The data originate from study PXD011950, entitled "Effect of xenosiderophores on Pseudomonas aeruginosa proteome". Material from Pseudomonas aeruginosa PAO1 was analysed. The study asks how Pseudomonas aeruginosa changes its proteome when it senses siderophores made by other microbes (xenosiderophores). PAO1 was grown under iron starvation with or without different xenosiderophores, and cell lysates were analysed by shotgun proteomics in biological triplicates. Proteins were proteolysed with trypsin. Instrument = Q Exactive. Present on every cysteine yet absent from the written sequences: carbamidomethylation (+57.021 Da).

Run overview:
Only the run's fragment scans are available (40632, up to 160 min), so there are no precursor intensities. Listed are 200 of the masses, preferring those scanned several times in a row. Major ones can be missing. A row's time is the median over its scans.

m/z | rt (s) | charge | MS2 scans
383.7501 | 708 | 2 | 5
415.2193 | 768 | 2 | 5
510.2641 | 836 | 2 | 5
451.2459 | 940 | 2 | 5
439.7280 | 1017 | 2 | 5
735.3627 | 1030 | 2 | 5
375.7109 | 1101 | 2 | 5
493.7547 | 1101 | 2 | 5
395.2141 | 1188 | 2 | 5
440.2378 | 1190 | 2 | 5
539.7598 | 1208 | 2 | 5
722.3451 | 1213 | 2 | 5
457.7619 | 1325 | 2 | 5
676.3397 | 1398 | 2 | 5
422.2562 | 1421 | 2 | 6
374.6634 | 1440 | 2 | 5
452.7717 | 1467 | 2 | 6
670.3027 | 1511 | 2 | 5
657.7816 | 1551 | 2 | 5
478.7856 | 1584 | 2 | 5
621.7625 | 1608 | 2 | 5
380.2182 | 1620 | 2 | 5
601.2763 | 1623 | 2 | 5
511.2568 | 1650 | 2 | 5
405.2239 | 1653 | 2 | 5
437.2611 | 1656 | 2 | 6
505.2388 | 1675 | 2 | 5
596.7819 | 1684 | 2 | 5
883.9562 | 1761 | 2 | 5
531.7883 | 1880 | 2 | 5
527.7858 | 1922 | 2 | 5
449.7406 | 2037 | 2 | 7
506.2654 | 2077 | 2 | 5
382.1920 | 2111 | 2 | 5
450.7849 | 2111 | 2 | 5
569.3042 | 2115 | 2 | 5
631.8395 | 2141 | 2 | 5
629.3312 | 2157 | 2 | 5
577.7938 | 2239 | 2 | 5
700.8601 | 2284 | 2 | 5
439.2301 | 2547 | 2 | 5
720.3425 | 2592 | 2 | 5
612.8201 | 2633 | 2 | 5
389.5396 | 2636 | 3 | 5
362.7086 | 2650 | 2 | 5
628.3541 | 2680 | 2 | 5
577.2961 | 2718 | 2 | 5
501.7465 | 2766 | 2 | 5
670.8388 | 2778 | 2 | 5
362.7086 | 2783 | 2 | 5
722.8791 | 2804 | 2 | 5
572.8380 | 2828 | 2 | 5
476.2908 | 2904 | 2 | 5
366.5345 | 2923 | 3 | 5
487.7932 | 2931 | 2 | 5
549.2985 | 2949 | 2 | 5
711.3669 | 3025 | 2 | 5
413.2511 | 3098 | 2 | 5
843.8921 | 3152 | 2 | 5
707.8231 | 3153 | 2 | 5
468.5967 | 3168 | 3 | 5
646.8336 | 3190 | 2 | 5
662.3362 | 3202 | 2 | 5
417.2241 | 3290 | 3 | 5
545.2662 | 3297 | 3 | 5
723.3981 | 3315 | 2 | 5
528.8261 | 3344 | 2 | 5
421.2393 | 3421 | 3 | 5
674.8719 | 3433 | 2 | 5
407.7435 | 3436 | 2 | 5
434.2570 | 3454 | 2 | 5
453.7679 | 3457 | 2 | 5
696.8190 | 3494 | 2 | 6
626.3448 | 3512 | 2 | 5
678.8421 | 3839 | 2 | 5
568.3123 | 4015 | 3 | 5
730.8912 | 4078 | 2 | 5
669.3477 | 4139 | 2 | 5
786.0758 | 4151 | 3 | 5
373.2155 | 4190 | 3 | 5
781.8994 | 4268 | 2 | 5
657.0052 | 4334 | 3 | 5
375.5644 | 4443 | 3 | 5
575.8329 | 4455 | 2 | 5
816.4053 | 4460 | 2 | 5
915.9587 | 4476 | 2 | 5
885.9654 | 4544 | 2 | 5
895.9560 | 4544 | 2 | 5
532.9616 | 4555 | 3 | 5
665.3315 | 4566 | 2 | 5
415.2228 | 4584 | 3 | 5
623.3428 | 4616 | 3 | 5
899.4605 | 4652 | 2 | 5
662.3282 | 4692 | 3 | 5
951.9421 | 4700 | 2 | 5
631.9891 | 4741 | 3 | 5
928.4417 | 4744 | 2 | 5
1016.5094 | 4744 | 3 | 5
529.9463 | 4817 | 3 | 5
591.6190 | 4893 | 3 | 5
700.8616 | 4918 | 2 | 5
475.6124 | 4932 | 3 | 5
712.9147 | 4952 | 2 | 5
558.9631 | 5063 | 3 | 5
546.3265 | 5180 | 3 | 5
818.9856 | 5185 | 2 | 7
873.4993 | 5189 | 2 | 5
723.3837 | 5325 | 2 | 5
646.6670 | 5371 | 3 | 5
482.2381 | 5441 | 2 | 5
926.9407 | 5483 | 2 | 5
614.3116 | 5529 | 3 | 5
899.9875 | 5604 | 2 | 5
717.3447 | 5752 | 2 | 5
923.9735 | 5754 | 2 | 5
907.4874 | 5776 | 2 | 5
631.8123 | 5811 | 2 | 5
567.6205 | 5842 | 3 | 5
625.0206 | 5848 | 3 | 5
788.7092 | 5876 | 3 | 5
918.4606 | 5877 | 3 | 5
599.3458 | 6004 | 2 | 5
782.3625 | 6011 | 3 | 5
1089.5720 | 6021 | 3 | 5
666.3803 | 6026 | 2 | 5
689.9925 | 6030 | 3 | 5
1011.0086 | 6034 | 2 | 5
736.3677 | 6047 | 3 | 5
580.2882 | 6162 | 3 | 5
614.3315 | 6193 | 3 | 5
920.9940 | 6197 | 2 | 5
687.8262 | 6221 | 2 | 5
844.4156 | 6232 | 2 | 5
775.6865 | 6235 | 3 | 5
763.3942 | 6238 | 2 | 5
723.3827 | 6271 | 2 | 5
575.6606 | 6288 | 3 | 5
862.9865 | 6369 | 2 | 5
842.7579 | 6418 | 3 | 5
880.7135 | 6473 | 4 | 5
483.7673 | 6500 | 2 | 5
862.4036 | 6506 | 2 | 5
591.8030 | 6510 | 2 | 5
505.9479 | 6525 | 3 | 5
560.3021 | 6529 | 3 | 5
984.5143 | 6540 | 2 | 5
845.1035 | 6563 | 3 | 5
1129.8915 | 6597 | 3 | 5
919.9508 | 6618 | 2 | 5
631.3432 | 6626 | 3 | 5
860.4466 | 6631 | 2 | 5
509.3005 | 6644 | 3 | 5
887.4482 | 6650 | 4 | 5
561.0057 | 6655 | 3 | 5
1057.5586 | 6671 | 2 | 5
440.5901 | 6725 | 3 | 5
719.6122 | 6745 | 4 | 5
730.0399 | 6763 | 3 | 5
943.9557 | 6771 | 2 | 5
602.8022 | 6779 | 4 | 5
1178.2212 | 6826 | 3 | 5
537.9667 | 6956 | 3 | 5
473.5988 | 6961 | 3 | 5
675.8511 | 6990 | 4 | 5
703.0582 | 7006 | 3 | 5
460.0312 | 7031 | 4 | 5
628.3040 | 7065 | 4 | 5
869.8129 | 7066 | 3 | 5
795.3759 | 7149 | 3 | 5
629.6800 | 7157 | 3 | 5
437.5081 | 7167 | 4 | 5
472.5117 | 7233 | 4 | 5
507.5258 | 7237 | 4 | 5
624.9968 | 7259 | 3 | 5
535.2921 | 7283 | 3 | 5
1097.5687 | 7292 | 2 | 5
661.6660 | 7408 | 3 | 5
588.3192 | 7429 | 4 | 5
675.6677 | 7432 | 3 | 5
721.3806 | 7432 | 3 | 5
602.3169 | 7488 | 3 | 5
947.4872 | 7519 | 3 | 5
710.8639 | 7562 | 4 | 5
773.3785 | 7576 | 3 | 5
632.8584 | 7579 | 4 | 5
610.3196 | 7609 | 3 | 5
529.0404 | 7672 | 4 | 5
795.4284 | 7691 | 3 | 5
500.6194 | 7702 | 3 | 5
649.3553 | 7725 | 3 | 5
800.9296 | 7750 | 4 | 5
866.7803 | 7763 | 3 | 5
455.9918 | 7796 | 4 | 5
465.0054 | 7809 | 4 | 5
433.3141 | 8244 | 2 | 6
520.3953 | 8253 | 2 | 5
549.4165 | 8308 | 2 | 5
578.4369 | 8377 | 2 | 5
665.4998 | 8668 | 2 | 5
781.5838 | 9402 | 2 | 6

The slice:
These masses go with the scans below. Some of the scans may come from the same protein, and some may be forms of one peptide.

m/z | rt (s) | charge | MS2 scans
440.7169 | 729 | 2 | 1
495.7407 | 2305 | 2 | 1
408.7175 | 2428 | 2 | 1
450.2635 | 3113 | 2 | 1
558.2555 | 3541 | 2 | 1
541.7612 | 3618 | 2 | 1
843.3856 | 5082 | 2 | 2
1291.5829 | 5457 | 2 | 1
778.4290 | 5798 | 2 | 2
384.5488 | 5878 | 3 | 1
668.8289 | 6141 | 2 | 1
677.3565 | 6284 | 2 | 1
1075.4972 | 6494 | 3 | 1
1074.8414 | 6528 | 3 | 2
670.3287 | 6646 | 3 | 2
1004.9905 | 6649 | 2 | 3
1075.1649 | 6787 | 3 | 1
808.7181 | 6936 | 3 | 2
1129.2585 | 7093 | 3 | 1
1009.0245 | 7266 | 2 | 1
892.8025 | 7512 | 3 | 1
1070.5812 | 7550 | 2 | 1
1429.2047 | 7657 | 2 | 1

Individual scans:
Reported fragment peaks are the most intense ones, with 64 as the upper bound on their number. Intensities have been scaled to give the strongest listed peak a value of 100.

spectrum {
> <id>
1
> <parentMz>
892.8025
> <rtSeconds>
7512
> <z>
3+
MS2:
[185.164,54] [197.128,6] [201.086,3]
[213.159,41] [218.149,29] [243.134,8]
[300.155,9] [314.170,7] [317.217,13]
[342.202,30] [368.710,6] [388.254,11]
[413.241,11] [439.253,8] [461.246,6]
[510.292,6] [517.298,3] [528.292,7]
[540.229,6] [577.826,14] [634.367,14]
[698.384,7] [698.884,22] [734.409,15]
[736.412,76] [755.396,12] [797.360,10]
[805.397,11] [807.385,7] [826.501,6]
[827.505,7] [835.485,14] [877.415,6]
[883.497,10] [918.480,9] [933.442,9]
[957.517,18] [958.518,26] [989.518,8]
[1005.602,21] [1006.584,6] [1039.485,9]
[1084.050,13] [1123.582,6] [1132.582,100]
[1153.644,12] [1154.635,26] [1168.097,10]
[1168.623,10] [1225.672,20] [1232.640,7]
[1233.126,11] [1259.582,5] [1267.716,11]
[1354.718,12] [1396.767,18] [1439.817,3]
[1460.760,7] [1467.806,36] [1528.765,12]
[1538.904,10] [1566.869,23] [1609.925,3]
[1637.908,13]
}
Candidate: LVEAPPSEEEKLEGYGLVPFGLFR
ID confidence: 0.90
Protein: Outer membrane assembly lipoprotein YfiO (PA5441, Q9HTC5)
Peak labels: a2 = 185.164 | int(VP) = 197.128 | int(EA) = 201.086 | b2 = 213.159 | int(LE) = 243.134 | int(VEA) = 300.155 | b3 = 342.202 | y6++ = 368.710 | b4 = 413.241 | b5 = 510.292 | int(PPSEE) = 540.229 | y13++ = 734.409 | y6 = 736.412 | b8-H2O = 805.397 | y7 = 835.485 | y16-H2O++ = 918.480 | y9 = 1005.602 | y19++ = 1084.050 | y20-H2O++ = 1123.582 | y20++ = 1132.582 | y21++ = 1168.097 | y11 = 1225.672 | y22++ = 1232.640 | y12 = 1354.718 | y13 = 1467.806

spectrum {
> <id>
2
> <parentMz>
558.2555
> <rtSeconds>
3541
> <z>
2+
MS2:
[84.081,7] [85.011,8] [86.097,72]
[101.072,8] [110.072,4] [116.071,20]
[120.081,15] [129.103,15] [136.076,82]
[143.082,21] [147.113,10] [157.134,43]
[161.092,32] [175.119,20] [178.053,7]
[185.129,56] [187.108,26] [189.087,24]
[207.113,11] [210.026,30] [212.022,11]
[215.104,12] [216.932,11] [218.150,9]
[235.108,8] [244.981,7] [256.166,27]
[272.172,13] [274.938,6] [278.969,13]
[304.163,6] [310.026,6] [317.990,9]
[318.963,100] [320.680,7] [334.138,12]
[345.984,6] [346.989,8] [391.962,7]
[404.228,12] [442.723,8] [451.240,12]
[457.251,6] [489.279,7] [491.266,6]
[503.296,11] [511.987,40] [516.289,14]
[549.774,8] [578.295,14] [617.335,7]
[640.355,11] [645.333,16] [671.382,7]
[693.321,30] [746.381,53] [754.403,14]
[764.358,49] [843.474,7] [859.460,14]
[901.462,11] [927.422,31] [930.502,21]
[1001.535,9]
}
Candidate: STYADSSWAK
ID confidence: 0.99
Protein: Outer membrane assembly lipoprotein YfiO (PA5441, Q9HTC5)
Peak labels: immonium K-NH3 = 84.081 | y1-H2O = 129.103 | immonium Y = 136.076 | y1 = 147.113 | a2 = 161.092 | b2 = 189.087 | y2 = 218.150 | b3-H2O = 334.138 | y3 = 404.228 | y4 = 491.266 | y5 = 578.295 | y6 = 693.321 | y7 = 764.358 | y8 = 927.422

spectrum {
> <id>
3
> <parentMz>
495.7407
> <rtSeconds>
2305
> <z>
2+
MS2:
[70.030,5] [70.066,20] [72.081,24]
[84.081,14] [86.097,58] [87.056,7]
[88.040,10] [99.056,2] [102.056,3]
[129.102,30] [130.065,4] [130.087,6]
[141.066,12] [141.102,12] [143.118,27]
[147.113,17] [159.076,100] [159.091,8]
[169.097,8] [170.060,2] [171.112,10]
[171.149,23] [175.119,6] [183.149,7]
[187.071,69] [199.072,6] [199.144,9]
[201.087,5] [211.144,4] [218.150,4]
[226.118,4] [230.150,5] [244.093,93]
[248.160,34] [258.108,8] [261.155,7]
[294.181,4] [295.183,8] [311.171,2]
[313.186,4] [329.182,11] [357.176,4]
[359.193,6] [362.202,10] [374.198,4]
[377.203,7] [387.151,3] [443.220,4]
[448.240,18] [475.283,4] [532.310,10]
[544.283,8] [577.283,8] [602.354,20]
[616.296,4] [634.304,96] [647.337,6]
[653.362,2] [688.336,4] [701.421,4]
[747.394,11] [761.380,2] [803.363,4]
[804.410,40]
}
Candidate: DAGLGEAETK
ID confidence: 0.99
Protein: Outer membrane assembly lipoprotein YfiO (PA5441, Q9HTC5)
Peak labels: immonium K-NH3 = 84.081 | immonium L/I = 86.097 | a1 = 88.040 | immonium E = 102.056 | y1-H2O = 129.102 | y1-NH3 = 130.087 | int(GL-CO) = 143.118 | y1 = 147.113 | a2 = 159.076 | int(GL) = 171.112 | b2 = 187.071 | int(EA) = 201.087 | y2-H2O = 230.150 | b3 = 244.093 | y2 = 248.160 | int(GEA) = 258.108 | a4 = 329.182 | b4 = 357.176 | y3-H2O = 359.193 | y7++ = 374.198 | y3 = 377.203 | int(GEAE) = 387.151 | y4 = 448.240 | y5 = 577.283 | y6-H2O = 616.296 | y6 = 634.304 | y7 = 747.394 | y8 = 804.410

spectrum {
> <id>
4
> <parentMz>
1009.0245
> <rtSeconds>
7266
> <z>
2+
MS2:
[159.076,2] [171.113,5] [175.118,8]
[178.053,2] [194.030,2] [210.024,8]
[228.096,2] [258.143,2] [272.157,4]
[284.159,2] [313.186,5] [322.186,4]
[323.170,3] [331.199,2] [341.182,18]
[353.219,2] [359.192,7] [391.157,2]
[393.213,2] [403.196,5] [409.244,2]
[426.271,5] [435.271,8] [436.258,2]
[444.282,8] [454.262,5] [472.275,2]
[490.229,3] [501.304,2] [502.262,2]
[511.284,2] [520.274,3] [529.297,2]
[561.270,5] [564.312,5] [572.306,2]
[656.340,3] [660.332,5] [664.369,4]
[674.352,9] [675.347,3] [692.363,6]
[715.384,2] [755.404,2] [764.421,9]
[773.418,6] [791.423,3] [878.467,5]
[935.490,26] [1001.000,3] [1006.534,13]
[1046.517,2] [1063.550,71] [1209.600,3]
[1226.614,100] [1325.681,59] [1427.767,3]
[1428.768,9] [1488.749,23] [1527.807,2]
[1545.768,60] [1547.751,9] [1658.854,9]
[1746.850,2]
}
Candidate: LGTSLGYVYGAGNSLELFR
ID confidence: 0.99
Protein: Outer membrane assembly lipoprotein YfiO (PA5441, Q9HTC5)
Peak labels: int(GT) = 159.076 | b2 = 171.113 | y1 = 175.118 | int(SLG) = 258.143 | b3 = 272.157 | y2 = 322.186 | a4 = 331.199 | b4-H2O = 341.182 | b4 = 359.192 | y3 = 435.271 | a5 = 444.282 | b5-H2O = 454.262 | b5 = 472.275 | a6 = 501.304 | b6-H2O = 511.284 | b6 = 529.297 | y4 = 564.312 | a7 = 664.369 | b7-H2O = 674.352 | b7 = 692.363 | y6 = 764.421 | b8-H2O = 773.418 | b8 = 791.423 | y7 = 878.467 | y8 = 935.490 | y9 = 1006.534 | y10-NH3 = 1046.517 | y10 = 1063.550 | y11 = 1226.614 | y12 = 1325.681 | y13 = 1488.749 | y14 = 1545.768 | y15 = 1658.854

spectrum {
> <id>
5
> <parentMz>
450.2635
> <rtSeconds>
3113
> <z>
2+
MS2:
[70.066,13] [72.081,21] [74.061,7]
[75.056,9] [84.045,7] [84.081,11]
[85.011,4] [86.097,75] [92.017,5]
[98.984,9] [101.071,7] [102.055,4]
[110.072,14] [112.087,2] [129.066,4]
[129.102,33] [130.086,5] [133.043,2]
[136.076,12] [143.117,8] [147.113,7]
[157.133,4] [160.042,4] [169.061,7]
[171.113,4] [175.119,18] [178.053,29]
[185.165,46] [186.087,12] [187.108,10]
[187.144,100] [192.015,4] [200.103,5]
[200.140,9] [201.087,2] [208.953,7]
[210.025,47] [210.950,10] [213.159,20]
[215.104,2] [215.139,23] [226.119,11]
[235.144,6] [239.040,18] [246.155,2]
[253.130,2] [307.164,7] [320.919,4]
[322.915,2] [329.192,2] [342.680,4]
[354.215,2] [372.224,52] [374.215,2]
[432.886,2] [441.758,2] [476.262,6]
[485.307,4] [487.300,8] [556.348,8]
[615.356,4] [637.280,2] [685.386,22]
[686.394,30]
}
Candidate: TLEALPQK
ID confidence: 0.99
Protein: Outer membrane assembly lipoprotein YfiO (PA5441, Q9HTC5)
Peak labels: immonium P = 70.066 | a1 = 74.061 | immonium E-H2O = 84.045 | immonium K-NH3 = 84.081 | immonium L/I = 86.097 | immonium Q = 101.071 | immonium E = 102.055 | y1-H2O = 129.102 | y1-NH3 = 130.086 | y1 = 147.113 | a2 = 187.144 | b2 = 215.139 | y3-H2O = 354.215 | y3 = 372.224 | y4 = 485.307 | y5 = 556.348 | y6 = 685.386

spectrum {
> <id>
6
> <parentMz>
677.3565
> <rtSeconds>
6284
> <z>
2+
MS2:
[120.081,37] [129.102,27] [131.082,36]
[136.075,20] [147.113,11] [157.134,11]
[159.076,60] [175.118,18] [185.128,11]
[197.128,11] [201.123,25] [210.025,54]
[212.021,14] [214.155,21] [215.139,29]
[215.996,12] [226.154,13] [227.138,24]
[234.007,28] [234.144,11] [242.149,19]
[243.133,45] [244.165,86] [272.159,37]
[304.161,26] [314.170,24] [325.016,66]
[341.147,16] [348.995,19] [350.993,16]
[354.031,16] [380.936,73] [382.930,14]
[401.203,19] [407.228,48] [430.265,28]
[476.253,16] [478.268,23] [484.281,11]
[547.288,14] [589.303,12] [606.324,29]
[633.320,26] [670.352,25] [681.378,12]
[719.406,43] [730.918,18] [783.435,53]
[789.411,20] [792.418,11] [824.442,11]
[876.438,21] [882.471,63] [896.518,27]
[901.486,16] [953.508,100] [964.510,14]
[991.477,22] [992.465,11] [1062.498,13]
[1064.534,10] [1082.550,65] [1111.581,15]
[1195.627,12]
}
Candidate: SALEAYLQAYPK
ID confidence: 0.99
Protein: Outer membrane assembly lipoprotein YfiO (PA5441, Q9HTC5)
Peak labels: y1-H2O = 129.102 | a2 = 131.082 | immonium Y = 136.075 | y1 = 147.113 | int(AL-CO) = 157.134 | b2 = 159.076 | int(AL) = 185.128 | int(LQ-CO) = 214.155 | int(LE-CO) = 215.139 | y2-H2O = 226.154 | y2-NH3 = 227.138 | int(LQ) = 242.149 | int(LE) = 243.133 | y2 = 244.165 | b3 = 272.159 | int(ALE) = 314.170 | b4 = 401.203 | y3 = 407.228 | int(AYLQ) = 476.253 | y4 = 478.268 | y5-NH3 = 589.303 | y5 = 606.324 | y6 = 719.406 | b8 = 876.438 | y7 = 882.471 | y8 = 953.508 | y9-H2O = 1064.534 | y9 = 1082.550 | y10 = 1195.627
Likely also present: RPVTTDLLAADSGVTLDER (3+), giving y1 = 175.118 | y2 = 304.161 | y5 = 633.320 | b6 = 670.352 | b7 = 783.435 | y7 = 789.411 | b8 = 896.518 | y10 = 1062.498

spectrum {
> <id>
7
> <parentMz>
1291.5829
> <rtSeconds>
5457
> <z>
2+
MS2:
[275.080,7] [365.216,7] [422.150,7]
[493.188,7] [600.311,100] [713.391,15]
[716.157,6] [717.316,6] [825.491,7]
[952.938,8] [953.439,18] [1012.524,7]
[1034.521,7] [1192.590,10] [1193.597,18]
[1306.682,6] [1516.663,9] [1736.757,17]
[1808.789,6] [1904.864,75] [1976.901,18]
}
Candidate: AINCFAPAGYNTCGQQDIPQAER at M+1
ID confidence: 0.60
Other candidates: none of these [0.40]
Protein: Outer membrane assembly lipoprotein YfiO (PA5441, Q9HTC5), if the peptide is right
Peak labels: int(NC) = 275.080 | int(NCF) = 422.150 | int(NCFA) = 493.188 | y5 = 600.311 | y6 = 713.391 | y17++ = 952.938 | y17++ M+1 = 953.439 | y13 = 1516.663 | y15 = 1736.757 | y17 = 1904.864

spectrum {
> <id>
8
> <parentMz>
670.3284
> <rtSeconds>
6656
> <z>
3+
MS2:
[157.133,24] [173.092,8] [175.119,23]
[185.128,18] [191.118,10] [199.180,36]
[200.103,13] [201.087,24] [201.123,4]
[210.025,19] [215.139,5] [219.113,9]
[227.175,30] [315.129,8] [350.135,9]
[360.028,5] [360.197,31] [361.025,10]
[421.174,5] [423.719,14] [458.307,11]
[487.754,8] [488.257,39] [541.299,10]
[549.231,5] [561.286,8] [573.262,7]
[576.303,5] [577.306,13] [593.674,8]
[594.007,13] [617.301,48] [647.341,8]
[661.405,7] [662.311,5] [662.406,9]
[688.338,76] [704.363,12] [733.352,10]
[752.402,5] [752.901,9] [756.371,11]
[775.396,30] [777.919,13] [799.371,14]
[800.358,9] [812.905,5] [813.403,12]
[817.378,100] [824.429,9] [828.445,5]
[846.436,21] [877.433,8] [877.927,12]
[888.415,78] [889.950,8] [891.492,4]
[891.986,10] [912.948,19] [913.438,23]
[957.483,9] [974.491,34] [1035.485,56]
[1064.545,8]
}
Candidate: LLAQDYAAQFAEAEQGQR
ID confidence: 0.99
Protein: Outer membrane assembly lipoprotein YfiO (PA5441, Q9HTC5)
Peak labels: int(LA-CO) = 157.133 | int(AE-CO) = 173.092 | y1 = 175.119 | int(LA) = 185.128 | int(FA-CO) = 191.118 | a2 = 199.180 | int(AQ) = 200.103 | int(AE) = 201.087 | int(FA) = 219.113 | b2 = 227.175 | int(AQD) = 315.129 | int(DYA) = 350.135 | y3 = 360.197 | int(DYAA) = 421.174 | y4 = 488.257 | b5 = 541.299 | y5 = 617.301 | y6 = 688.338 | b6 = 704.363 | b7 = 775.396 | y7-H2O = 799.371 | y7-NH3 = 800.358 | y7 = 817.378 | b8 = 846.436 | y8 = 888.415 | b9 = 974.491 | y9 = 1035.485

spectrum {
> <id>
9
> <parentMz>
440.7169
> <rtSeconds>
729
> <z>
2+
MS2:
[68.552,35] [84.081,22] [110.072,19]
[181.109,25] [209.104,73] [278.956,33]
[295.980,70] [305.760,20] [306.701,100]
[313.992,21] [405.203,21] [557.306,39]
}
Candidate: AHDPSTPR
ID confidence: 0.90
Protein: Outer membrane assembly lipoprotein YfiO (PA5441, Q9HTC5)
Peak labels: immonium H = 110.072 | a2 = 181.109 | b2 = 209.104 | y7++ = 405.203 | y5 = 557.306

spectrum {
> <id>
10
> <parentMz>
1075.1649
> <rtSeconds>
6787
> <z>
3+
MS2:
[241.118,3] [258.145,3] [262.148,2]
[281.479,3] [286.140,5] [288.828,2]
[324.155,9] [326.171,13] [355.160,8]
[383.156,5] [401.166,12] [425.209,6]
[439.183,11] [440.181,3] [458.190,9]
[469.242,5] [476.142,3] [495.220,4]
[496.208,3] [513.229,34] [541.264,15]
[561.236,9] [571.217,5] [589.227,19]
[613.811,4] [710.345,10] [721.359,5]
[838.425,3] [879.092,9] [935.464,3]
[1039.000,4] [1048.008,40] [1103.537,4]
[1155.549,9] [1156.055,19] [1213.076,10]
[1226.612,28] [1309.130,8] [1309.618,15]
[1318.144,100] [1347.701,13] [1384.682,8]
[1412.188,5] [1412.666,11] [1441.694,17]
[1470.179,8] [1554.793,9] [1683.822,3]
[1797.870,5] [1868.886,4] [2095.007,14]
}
Candidate: NGLDGMPLDSQPEANELGGTPSGFKGEVYSR at M+1
ID confidence: 0.90
Protein: Outer membrane assembly lipoprotein YfiO (PA5441, Q9HTC5)
Peak labels: y2 = 262.148 | int(GLD) = 286.140 | int(PLD) = 326.171 | int(QPE) = 355.160 | b4-NH3 = 383.156 | y3 = 425.209 | b5-NH3 = 440.181 | int(PLDSQ) = 541.264 | b6-NH3 = 571.217 | y11++ = 613.811 | y6 = 710.345 | y14++ = 721.359 | y20-H2O++ = 1039.000 | y20++ = 1048.008 | y21-NH3++ = 1103.537 | y22++ = 1155.549 | y22++ M+1 = 1156.055 | y23++ = 1213.076 | y11 = 1226.612 | y25-H2O++ = 1309.130 | y25-NH3++ = 1309.618 | y25++ = 1318.144 | y13 = 1384.682 | y27++ = 1412.188 | y14 = 1441.694 | y15 = 1554.793 | y16 = 1683.822 | y17 = 1797.870 | y18 = 1868.886 | y20 = 2095.007

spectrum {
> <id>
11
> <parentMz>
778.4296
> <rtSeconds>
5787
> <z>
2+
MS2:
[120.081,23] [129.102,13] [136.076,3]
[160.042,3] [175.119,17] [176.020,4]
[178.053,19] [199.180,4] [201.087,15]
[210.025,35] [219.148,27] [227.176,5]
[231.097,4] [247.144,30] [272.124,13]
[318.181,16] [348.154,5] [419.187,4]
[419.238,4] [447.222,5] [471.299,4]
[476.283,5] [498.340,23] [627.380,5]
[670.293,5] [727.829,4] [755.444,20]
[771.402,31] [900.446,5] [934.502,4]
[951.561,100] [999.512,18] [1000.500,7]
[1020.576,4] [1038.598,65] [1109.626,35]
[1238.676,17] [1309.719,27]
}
Candidate: VFAEASPVQEPLLR
ID confidence: 0.99
Protein: Outer membrane assembly lipoprotein YfiO (PA5441, Q9HTC5)
Peak labels: immonium F = 120.081 | y1 = 175.119 | int(LL-CO) = 199.180 | int(AE) = 201.087 | a2 = 219.148 | int(LL) = 227.176 | b2 = 247.144 | int(AEA) = 272.124 | b3 = 318.181 | int(FAE) = 348.154 | y7-NH3++ = 419.238 | b4 = 447.222 | y8++ = 476.283 | y4 = 498.340 | y5 = 627.380 | y6 = 755.444 | y8 = 951.561 | y9-H2O = 1020.576 | y9 = 1038.598 | y10 = 1109.626 | y11 = 1238.676 | y12 = 1309.719

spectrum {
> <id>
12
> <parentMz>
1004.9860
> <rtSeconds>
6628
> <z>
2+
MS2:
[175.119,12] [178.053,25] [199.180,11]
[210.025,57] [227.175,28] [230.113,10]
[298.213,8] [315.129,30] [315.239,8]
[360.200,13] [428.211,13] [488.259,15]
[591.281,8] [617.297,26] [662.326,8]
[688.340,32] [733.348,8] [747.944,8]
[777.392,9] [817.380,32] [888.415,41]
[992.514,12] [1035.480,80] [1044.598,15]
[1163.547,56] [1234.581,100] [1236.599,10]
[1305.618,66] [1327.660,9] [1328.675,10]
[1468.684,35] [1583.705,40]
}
The same neutral mass as scan 8, in a different charge state and at about the same time. The peaks in common include that scan's y1, y3, y4, y5, y6, y7, y8 and y9.
Candidate: LLAQDYAAQFAEAEQGQR
ID confidence: 0.99
Protein: Outer membrane assembly lipoprotein YfiO (PA5441, Q9HTC5)
Peak labels: y1 = 175.119 | a2 = 199.180 | b2 = 227.175 | b3 = 298.213 | int(AQD) = 315.129 | y3 = 360.200 | int(LAQD) = 428.211 | y4 = 488.259 | y5 = 617.297 | y6 = 688.340 | y7 = 817.380 | y8 = 888.415 | y9 = 1035.480 | y10 = 1163.547 | y11 = 1234.581 | y12 = 1305.618 | y13 = 1468.684 | y14 = 1583.705

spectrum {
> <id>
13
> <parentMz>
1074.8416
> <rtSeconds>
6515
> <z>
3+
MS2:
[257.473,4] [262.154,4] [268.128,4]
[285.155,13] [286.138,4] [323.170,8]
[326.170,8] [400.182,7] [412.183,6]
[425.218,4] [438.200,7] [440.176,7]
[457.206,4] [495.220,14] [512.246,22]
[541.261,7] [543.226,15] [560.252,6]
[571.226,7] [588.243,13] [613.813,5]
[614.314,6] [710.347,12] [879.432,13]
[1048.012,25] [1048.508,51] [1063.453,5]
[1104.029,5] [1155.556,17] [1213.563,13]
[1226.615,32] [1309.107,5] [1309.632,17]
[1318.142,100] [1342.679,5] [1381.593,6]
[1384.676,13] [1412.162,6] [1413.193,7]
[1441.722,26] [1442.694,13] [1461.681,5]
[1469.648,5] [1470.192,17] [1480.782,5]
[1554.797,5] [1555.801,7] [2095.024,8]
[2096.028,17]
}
Candidate: NGLDGMPLDSQPEANELGGTPSGFKGEVYSR
ID confidence: 0.90
Protein: Outer membrane assembly lipoprotein YfiO (PA5441, Q9HTC5)
Peak labels: y2 = 262.154 | b3-NH3 = 268.128 | b3 = 285.155 | int(GLD) = 286.138 | int(PLD) = 326.170 | b4 = 400.182 | int(PEAN) = 412.183 | y3 = 425.218 | b5-NH3 = 440.176 | b5 = 457.206 | int(PLDSQ) = 541.261 | a6 = 560.252 | b6-NH3 = 571.226 | b6 = 588.243 | y11++ = 613.813 | y11++ M+1 = 614.314 | y6 = 710.347 | y20++ = 1048.012 | y20++ M+1 = 1048.508 | y22++ = 1155.556 | y11 = 1226.615 | y25-H2O++ = 1309.107 | y12-H2O = 1309.632 | y25++ = 1318.142 | y13 = 1384.676 | y27++ = 1412.162 | y14 = 1441.722 | y15 = 1554.797 | y15 M+1 = 1555.801 | y20 = 2095.024 | y20 M+1 = 2096.028

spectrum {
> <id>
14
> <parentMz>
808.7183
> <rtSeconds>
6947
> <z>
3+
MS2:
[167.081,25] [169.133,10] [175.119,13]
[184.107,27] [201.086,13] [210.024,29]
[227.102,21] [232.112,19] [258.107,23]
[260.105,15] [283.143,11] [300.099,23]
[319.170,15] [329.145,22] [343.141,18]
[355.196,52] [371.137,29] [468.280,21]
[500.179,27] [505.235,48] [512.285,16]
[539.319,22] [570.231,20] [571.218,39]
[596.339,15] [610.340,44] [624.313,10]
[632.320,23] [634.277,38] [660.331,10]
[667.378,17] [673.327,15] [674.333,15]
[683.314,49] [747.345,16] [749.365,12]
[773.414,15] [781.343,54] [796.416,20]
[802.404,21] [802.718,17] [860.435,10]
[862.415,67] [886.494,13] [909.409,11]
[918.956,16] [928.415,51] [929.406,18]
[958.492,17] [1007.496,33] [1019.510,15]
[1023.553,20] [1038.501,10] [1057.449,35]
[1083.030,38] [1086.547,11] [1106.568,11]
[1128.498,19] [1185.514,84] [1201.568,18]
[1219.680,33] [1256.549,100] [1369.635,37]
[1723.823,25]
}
Candidate: QMGAEALPEKIAGAEFFEGEGSR
ID confidence: 0.99
Protein: Outer membrane assembly lipoprotein YfiO (PA5441, Q9HTC5)
Peak labels: y1 = 175.119 | int(AE) = 201.086 | int(PE) = 227.102 | a2 = 232.112 | int(GAE) = 258.107 | b2 = 260.105 | b3-NH3 = 300.099 | y3 = 319.170 | int(GAEA) = 329.145 | int(PEK) = 355.196 | b4-NH3 = 371.137 | int(LPEK) = 468.280 | b5-NH3 = 500.179 | y5 = 505.235 | int(PEKIA) = 539.319 | b6-H2O = 570.231 | b6-NH3 = 571.218 | int(PEKIAG) = 596.339 | y6 = 634.277 | b7-H2O = 683.314 | y14++ = 749.365 | y7 = 781.343 | p-H2O+++ = 802.718 | y16++ = 862.415 | b9-H2O = 909.409 | y17++ = 918.956 | y8 = 928.415 | y9 = 1057.449 | y21++ = 1083.030 | y10 = 1128.498 | y11 = 1185.514 | y12 = 1256.549 | y13 = 1369.635 | y16 = 1723.823

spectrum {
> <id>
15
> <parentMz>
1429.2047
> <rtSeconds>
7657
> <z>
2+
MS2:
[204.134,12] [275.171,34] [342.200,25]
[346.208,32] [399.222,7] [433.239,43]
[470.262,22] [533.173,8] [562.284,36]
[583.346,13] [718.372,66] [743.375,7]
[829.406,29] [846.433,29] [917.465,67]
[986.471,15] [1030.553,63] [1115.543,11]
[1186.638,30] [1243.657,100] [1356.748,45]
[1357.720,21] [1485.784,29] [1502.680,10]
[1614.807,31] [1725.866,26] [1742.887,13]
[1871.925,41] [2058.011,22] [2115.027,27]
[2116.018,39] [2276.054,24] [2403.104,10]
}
Candidate: LDLLGACGWEQEELGGVLAQGVESAAGK
ID confidence: 0.99
Protein: Outer membrane assembly lipoprotein YfiO (PA5441, Q9HTC5)
Peak labels: y2 = 204.134 | y3 = 275.171 | b3 = 342.200 | y4 = 346.208 | int(DLLG) = 399.222 | y5 = 433.239 | y6 = 562.284 | b6 = 583.346 | y8 = 718.372 | b7 = 743.375 | y9-NH3 = 829.406 | y9 = 846.433 | y10 = 917.465 | b9 = 986.471 | y11 = 1030.553 | y13 = 1186.638 | y14 = 1243.657 | y15 = 1356.748 | y16 = 1485.784 | y17 = 1614.807 | y18-NH3 = 1725.866 | y18 = 1742.887 | y19 = 1871.925 | y20 = 2058.011 | y21 = 2115.027 | y21 M+1 = 2116.018 | y24 = 2403.104

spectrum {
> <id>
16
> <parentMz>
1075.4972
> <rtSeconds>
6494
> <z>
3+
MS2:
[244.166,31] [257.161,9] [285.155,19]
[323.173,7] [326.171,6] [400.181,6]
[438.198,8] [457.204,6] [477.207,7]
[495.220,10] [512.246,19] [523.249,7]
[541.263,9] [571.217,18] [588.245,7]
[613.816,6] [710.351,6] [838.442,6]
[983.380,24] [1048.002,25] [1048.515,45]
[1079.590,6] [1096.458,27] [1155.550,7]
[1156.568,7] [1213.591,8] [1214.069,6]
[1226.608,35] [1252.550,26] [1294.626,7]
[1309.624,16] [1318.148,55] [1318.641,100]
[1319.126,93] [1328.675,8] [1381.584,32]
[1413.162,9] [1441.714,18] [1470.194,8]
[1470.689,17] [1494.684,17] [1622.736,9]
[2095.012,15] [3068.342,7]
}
Candidate: NGLDGMPLDDQ[Deamidated]PEASELGGTPSGFKGEVYSR
ID confidence: 0.70
Other candidates: none of these [0.30]
Protein: a variant or close relative of Outer membrane assembly lipoprotein YfiO (PA5441, Q9HTC5), if the peptide is right
Peak labels: a3 = 257.161 | b3 = 285.155 | int(PLD) = 326.171 | b4 = 400.181 | b5 = 457.204 | b6-NH3 = 571.217 | b6 = 588.245 | y11++ = 613.816 | y6 = 710.351 | y7 = 838.442 | y23++ = 1214.069 | y11 = 1226.608 | y25++ = 1319.126 | y27++ = 1413.162 | y14 = 1441.714 | y28++ = 1470.689

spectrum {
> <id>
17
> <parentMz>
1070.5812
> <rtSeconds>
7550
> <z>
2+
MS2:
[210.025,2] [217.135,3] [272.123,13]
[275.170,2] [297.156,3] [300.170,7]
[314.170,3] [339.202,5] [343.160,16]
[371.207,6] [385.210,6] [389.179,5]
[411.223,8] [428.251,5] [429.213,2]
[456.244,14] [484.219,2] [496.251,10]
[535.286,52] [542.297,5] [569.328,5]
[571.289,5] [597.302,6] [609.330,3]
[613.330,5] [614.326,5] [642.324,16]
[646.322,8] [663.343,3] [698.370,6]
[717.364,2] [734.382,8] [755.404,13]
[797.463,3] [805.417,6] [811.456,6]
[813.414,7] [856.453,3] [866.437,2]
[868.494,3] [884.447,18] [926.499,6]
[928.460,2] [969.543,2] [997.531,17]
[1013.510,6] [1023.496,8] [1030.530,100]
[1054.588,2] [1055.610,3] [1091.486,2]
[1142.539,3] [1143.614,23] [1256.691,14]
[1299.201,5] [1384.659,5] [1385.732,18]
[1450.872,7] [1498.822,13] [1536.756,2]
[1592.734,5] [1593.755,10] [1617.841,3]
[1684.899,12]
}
Candidate: AAEALWLELLPQAAQPYQK
ID confidence: 0.99
Protein: Outer membrane assembly lipoprotein YfiO (PA5441, Q9HTC5)
Peak labels: b3 = 272.123 | y2 = 275.170 | int(PQA) = 297.156 | int(LW) = 300.170 | int(EAL) = 314.170 | int(LPQ) = 339.202 | b4 = 343.160 | int(ALW) = 371.207 | int(QPY) = 389.179 | a5 = 428.251 | int(WLE) = 429.213 | b5 = 456.244 | int(PQAAQ) = 496.251 | y4 = 535.286 | int(LWLE) = 542.297 | a6 = 614.326 | b6 = 642.324 | y5-NH3 = 646.322 | y5 = 663.343 | y6 = 734.382 | b7 = 755.404 | y7 = 805.417 | a8 = 856.453 | b8-H2O = 866.437 | b8 = 884.447 | y16-NH3++ = 926.499 | a9 = 969.543 | b9 = 997.531 | y9-NH3 = 1013.510 | y9 = 1030.530 | y10 = 1143.614 | y11 = 1256.691 | y12 = 1385.732 | y13 = 1498.822 | y14 = 1684.899

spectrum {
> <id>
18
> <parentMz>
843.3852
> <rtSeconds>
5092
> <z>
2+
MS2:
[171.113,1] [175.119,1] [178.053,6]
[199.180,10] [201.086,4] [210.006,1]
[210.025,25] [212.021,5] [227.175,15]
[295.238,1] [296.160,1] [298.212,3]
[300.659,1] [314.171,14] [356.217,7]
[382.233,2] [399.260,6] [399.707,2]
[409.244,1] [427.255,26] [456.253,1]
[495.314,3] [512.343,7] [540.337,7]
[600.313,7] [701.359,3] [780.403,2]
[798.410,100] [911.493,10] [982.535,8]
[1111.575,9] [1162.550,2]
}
Candidate: IAGAEFFEGEGSRCR
ID confidence: 0.60
Other candidates: none of these [0.40]
Protein: Outer membrane assembly lipoprotein YfiO (PA5441, Q9HTC5), if the peptide is right
Peak labels: y1 = 175.119

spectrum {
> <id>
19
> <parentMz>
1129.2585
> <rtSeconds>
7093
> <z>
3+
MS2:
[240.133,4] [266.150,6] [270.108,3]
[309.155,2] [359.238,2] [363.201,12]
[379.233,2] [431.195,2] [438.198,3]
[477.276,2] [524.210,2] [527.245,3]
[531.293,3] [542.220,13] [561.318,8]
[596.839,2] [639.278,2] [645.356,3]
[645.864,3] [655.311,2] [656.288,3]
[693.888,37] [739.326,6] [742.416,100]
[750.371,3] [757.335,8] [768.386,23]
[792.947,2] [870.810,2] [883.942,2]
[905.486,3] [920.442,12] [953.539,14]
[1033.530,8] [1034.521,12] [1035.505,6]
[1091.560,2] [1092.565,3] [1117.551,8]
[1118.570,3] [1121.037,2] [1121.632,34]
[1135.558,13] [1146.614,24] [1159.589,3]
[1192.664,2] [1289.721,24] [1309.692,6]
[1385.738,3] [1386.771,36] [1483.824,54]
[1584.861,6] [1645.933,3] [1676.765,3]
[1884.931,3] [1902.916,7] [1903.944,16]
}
Candidate: LLPGDGSQPPALPAASEAETPPPAPAPSPLAELAR
ID confidence: 0.90
Protein: Outer membrane assembly lipoprotein YfiO (PA5441, Q9HTC5)
Peak labels: int(PAA) = 240.133 | int(PPA) = 266.150 | int(PGD) = 270.108 | y3 = 359.238 | int(PPPA) = 363.201 | int(PPAL) = 379.233 | y9++ = 477.276 | int(PAASEA) = 527.245 | int(PPPAPA) = 531.293 | int(PGDGSQ) = 542.220 | y11++ = 561.318 | y12++ = 596.839 | y13++ = 645.356 | y13++ M+1 = 645.864 | y14++ = 693.888 | y15++ = 742.416 | b8-H2O = 750.371 | b8 = 768.386 | y16++ = 792.947 | y9 = 953.539 | b11 = 1033.530 | y34+++ = 1091.560 | y11 = 1121.632 | b12 = 1146.614 | y12 = 1192.664 | y13 = 1289.721 | y27++ = 1309.692 | b15 = 1385.738 | y14 = 1386.771 | y15 = 1483.824 | y16 = 1584.861 | b20-H2O = 1884.931

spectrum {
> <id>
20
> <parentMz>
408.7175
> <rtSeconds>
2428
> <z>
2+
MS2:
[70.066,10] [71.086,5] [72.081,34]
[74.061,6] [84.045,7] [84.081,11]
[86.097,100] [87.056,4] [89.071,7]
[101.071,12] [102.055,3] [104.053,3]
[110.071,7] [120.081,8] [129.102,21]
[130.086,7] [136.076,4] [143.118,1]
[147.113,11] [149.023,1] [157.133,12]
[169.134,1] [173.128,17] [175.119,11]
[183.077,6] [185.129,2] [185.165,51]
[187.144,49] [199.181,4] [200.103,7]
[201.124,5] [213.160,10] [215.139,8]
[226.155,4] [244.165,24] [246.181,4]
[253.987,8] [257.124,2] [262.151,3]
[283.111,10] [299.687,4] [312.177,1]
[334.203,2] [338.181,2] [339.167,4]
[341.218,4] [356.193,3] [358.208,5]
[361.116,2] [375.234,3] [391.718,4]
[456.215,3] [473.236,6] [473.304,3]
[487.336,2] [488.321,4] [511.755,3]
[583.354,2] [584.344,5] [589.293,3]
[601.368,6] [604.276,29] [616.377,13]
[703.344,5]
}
Candidate: LVMDNPK
ID confidence: 0.99
Protein: Outer membrane assembly lipoprotein YfiO (PA5441, Q9HTC5)
Peak labels: immonium P = 70.066 | immonium V = 72.081 | immonium K-NH3 = 84.081 | immonium L/I = 86.097 | immonium N = 87.056 | immonium M = 104.053 | y1-H2O = 129.102 | y1-NH3 = 130.086 | y1 = 147.113 | a2 = 185.165 | b2 = 213.160 | y2-H2O = 226.155 | y2 = 244.165 | y3 = 358.208 | int(MDN) = 361.116 | y4 = 473.236 | y5 = 604.276 | y6 = 703.344

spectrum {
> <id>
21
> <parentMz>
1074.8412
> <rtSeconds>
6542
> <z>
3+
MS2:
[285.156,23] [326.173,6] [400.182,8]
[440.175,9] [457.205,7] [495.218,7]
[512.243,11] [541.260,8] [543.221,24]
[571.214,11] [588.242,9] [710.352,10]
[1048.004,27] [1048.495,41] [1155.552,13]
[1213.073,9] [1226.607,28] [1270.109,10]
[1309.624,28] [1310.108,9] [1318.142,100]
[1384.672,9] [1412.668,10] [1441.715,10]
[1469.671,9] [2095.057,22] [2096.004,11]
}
Same precursor as scan 13 and at about the same time. Shared peaks include that scan's b6, y6, y11, y13, y14, y20++, y22++ and y25++.
Candidate: NGLDGMPLDSQPEANELGGTPSGFKGEVYSR
ID confidence: 0.90
Protein: Outer membrane assembly lipoprotein YfiO (PA5441, Q9HTC5)
Peak labels: b3 = 285.156 | int(PLD) = 326.173 | b4 = 400.182 | b5-NH3 = 440.175 | b5 = 457.205 | int(PLDSQ) = 541.260 | b6-NH3 = 571.214 | b6 = 588.242 | y6 = 710.352 | y20++ = 1048.004 | y22++ = 1155.552 | y23++ = 1213.073 | y11 = 1226.607 | y25-NH3++ = 1309.624 | y25++ = 1318.142 | y13 = 1384.672 | y14 = 1441.715 | y28++ = 1469.671

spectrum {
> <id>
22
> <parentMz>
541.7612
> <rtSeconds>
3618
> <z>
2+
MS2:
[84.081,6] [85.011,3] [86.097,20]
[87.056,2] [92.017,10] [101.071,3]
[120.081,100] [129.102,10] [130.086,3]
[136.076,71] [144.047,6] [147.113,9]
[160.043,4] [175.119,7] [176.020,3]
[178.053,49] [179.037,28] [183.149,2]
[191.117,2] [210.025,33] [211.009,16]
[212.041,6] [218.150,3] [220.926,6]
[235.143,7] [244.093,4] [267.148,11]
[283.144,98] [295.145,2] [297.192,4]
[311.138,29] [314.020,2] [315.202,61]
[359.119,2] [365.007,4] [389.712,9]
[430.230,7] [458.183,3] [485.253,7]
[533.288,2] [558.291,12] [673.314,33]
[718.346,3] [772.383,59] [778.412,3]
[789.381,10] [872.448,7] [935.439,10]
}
Candidate: FYVDQDPAK
ID confidence: 0.99
Protein: Outer membrane assembly lipoprotein YfiO (PA5441, Q9HTC5)
Peak labels: immonium K-NH3 = 84.081 | immonium Q = 101.071 | immonium F = 120.081 | y1-H2O = 129.102 | y1-NH3 = 130.086 | immonium Y = 136.076 | y1 = 147.113 | y2 = 218.150 | int(DQ) = 244.093 | a2 = 283.144 | y3-H2O = 297.192 | b2 = 311.138 | y3 = 315.202 | int(DQD) = 359.119 | y4 = 430.230 | y5 = 558.291 | y6 = 673.314 | y7 = 772.383 | y8 = 935.439

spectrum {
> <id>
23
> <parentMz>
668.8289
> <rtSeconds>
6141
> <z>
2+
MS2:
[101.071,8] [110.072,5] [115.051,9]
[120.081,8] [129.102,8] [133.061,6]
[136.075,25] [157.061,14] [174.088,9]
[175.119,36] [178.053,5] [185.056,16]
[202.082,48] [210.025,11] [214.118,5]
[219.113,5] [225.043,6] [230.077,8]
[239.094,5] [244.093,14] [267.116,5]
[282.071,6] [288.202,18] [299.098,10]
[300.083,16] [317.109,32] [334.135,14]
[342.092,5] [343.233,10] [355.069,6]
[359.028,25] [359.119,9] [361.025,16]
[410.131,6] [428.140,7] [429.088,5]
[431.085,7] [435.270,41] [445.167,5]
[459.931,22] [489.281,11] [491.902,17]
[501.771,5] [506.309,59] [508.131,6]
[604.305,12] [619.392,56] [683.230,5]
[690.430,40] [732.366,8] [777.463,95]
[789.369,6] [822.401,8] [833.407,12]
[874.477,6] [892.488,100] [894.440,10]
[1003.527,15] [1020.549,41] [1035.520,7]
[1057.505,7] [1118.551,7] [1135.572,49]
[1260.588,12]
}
Candidate: SNDQDSALAFLR
ID confidence: 0.99
Protein: Outer membrane assembly lipoprotein YfiO (PA5441, Q9HTC5)
Peak labels: immonium Q = 101.071 | immonium F = 120.081 | a2 = 174.088 | y1 = 175.119 | b2-NH3 = 185.056 | b2 = 202.082 | int(AF) = 219.113 | int(ND) = 230.077 | int(DQ) = 244.093 | y2 = 288.202 | b3-H2O = 299.098 | b3-NH3 = 300.083 | b3 = 317.109 | int(DQD) = 359.119 | b4-NH3 = 428.140 | y3 = 435.270 | b4 = 445.167 | y4-NH3 = 489.281 | y9-H2O++ = 501.771 | y4 = 506.309 | y5 = 619.392 | y6 = 690.430 | y7 = 777.463 | y8-H2O = 874.477 | y8 = 892.488 | y9-NH3 = 1003.527 | y9 = 1020.549 | y10-NH3 = 1118.551 | y10 = 1135.572

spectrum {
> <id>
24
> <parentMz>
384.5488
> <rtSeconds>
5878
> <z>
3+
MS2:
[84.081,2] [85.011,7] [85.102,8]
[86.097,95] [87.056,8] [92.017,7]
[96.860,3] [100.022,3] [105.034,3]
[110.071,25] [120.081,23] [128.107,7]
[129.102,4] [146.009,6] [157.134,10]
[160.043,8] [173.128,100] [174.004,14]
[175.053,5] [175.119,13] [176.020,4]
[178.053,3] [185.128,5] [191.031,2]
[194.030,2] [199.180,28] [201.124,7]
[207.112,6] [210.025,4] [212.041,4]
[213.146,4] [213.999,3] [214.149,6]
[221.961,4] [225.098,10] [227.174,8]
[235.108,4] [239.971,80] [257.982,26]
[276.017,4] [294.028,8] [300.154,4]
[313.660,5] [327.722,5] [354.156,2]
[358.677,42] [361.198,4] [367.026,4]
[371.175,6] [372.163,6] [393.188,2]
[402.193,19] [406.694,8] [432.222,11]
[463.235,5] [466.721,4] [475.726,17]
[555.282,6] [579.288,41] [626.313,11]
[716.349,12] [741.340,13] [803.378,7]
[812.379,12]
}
Candidate: LLLADAGHWR
ID confidence: 0.99
Protein: Outer membrane assembly lipoprotein YfiO (PA5441, Q9HTC5)
Peak labels: immonium L/I = 86.097 | immonium H = 110.071 | y1 = 175.119 | a2 = 199.180 | b2 = 227.174 | int(LAD) = 300.154 | y5++ = 313.660 | y2 = 361.198 | y6++ = 371.175 | y7++ = 406.694 | y8++ = 463.235 | y4 = 555.282 | y5 = 626.313 | y6 = 741.340 | y7 = 812.379
Likely also present: SIFSHFQER (3+), giving b2 = 201.124 | y3 = 432.222 | y4 = 579.288 | y5 = 716.349 | y6 = 803.378

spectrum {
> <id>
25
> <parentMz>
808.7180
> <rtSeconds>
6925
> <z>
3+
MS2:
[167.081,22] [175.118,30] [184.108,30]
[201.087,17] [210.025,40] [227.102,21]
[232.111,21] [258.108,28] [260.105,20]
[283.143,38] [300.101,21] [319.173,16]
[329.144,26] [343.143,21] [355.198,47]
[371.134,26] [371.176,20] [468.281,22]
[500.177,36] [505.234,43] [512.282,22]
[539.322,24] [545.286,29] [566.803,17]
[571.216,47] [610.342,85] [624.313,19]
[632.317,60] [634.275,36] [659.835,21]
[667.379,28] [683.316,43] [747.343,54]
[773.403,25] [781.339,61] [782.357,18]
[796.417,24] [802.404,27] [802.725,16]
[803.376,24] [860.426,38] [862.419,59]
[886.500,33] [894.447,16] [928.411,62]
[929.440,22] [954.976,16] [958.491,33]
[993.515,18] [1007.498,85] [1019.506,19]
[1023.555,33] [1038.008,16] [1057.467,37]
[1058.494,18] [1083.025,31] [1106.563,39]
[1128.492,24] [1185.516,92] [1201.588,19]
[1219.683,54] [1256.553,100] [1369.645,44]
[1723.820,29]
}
Same precursor as scan 14 and at about the same time. Recurring here: scan 14's y9, y10, y11, y12, y13, y16, y16++ and y21++.
Candidate: QMGAEALPEKIAGAEFFEGEGSR
ID confidence: 0.99
Protein: Outer membrane assembly lipoprotein YfiO (PA5441, Q9HTC5)
Peak labels: y1 = 175.118 | int(AE) = 201.087 | int(PE) = 227.102 | a2 = 232.111 | int(GAE) = 258.108 | b2 = 260.105 | b3-NH3 = 300.101 | y3 = 319.173 | int(GAEA) = 329.144 | int(PEK) = 355.198 | b4-NH3 = 371.134 | int(LPEK) = 468.281 | b5-NH3 = 500.177 | y5 = 505.234 | b6-NH3 = 571.216 | y6 = 634.275 | b7-H2O = 683.316 | y7 = 781.339 | p-H2O+++ = 802.725 | y16++ = 862.419 | y8 = 928.411 | y9 = 1057.467 | y21++ = 1083.025 | y10 = 1128.492 | y11 = 1185.516 | y12 = 1256.553 | y13 = 1369.645 | y16 = 1723.820

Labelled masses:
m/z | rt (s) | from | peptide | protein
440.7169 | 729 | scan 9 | AHDPSTPR | Outer membrane assembly lipoprotein YfiO (Q9HTC5)
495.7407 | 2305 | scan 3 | DAGLGEAETK | Outer membrane assembly lipoprotein YfiO (Q9HTC5)
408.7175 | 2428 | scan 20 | LVMDNPK | Outer membrane assembly lipoprotein YfiO (Q9HTC5)
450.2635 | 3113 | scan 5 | TLEALPQK | Outer membrane assembly lipoprotein YfiO (Q9HTC5)
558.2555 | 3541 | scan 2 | STYADSSWAK | Outer membrane assembly lipoprotein YfiO (Q9HTC5)
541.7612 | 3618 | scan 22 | FYVDQDPAK | Outer membrane assembly lipoprotein YfiO (Q9HTC5)
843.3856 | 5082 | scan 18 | IAGAEFFEGEGSRCR (uncertain) | Outer membrane assembly lipoprotein YfiO (Q9HTC5), if the peptide is right
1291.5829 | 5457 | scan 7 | AINCFAPAGYNTCGQQDIPQAER at M+1 (uncertain) | Outer membrane assembly lipoprotein YfiO (Q9HTC5), if the peptide is right
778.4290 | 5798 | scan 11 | VFAEASPVQEPLLR | Outer membrane assembly lipoprotein YfiO (Q9HTC5)
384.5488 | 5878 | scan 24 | LLLADAGHWR | Outer membrane assembly lipoprotein YfiO (Q9HTC5)
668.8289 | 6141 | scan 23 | SNDQDSALAFLR | Outer membrane assembly lipoprotein YfiO (Q9HTC5)
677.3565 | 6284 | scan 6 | SALEAYLQAYPK | Outer membrane assembly lipoprotein YfiO (Q9HTC5)
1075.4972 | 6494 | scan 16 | NGLDGMPLDDQ[Deamidated]PEASELGGTPSGFKGEVYSR (uncertain) | a variant or close relative of Outer membrane assembly lipoprotein YfiO (Q9HTC5), if the peptide is right
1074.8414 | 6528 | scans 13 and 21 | NGLDGMPLDSQPEANELGGTPSGFKGEVYSR | Outer membrane assembly lipoprotein YfiO (Q9HTC5)
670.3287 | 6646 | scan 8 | LLAQDYAAQFAEAEQGQR | Outer membrane assembly lipoprotein YfiO (Q9HTC5)
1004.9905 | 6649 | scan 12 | LLAQDYAAQFAEAEQGQR | Outer membrane assembly lipoprotein YfiO (Q9HTC5)
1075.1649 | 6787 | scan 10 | NGLDGMPLDSQPEANELGGTPSGFKGEVYSR at M+1 | Outer membrane assembly lipoprotein YfiO (Q9HTC5)
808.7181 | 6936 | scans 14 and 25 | QMGAEALPEKIAGAEFFEGEGSR | Outer membrane assembly lipoprotein YfiO (Q9HTC5)
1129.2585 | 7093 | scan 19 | LLPGDGSQPPALPAASEAETPPPAPAPSPLAELAR | Outer membrane assembly lipoprotein YfiO (Q9HTC5)
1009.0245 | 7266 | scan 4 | LGTSLGYVYGAGNSLELFR | Outer membrane assembly lipoprotein YfiO (Q9HTC5)
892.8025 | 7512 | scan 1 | LVEAPPSEEEKLEGYGLVPFGLFR | Outer membrane assembly lipoprotein YfiO (Q9HTC5)
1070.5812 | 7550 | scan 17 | AAEALWLELLPQAAQPYQK | Outer membrane assembly lipoprotein YfiO (Q9HTC5)
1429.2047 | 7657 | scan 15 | LDLLGACGWEQEELGGVLAQGVESAAGK | Outer membrane assembly lipoprotein YfiO (Q9HTC5)

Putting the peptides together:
- Scans 1, 2, 3, 4, 5, 6, 8, 9, 10, 11, 12, 13, 14, 15, 17, 19, 20, 21, 22, 23, 24 and 25: 18 peptides of Outer membrane assembly lipoprotein YfiO (PA5441, Q9HTC5). These scans cover residues 59-150, 153-164, 168-177, 184-211, 288-299, 322-339, 379-386, 416-432, 459-477, 497-510, 572-590, 632-662, 668-674 and 718-727 of its 733 residues. Scans 7, 16 and 18 may belong here too.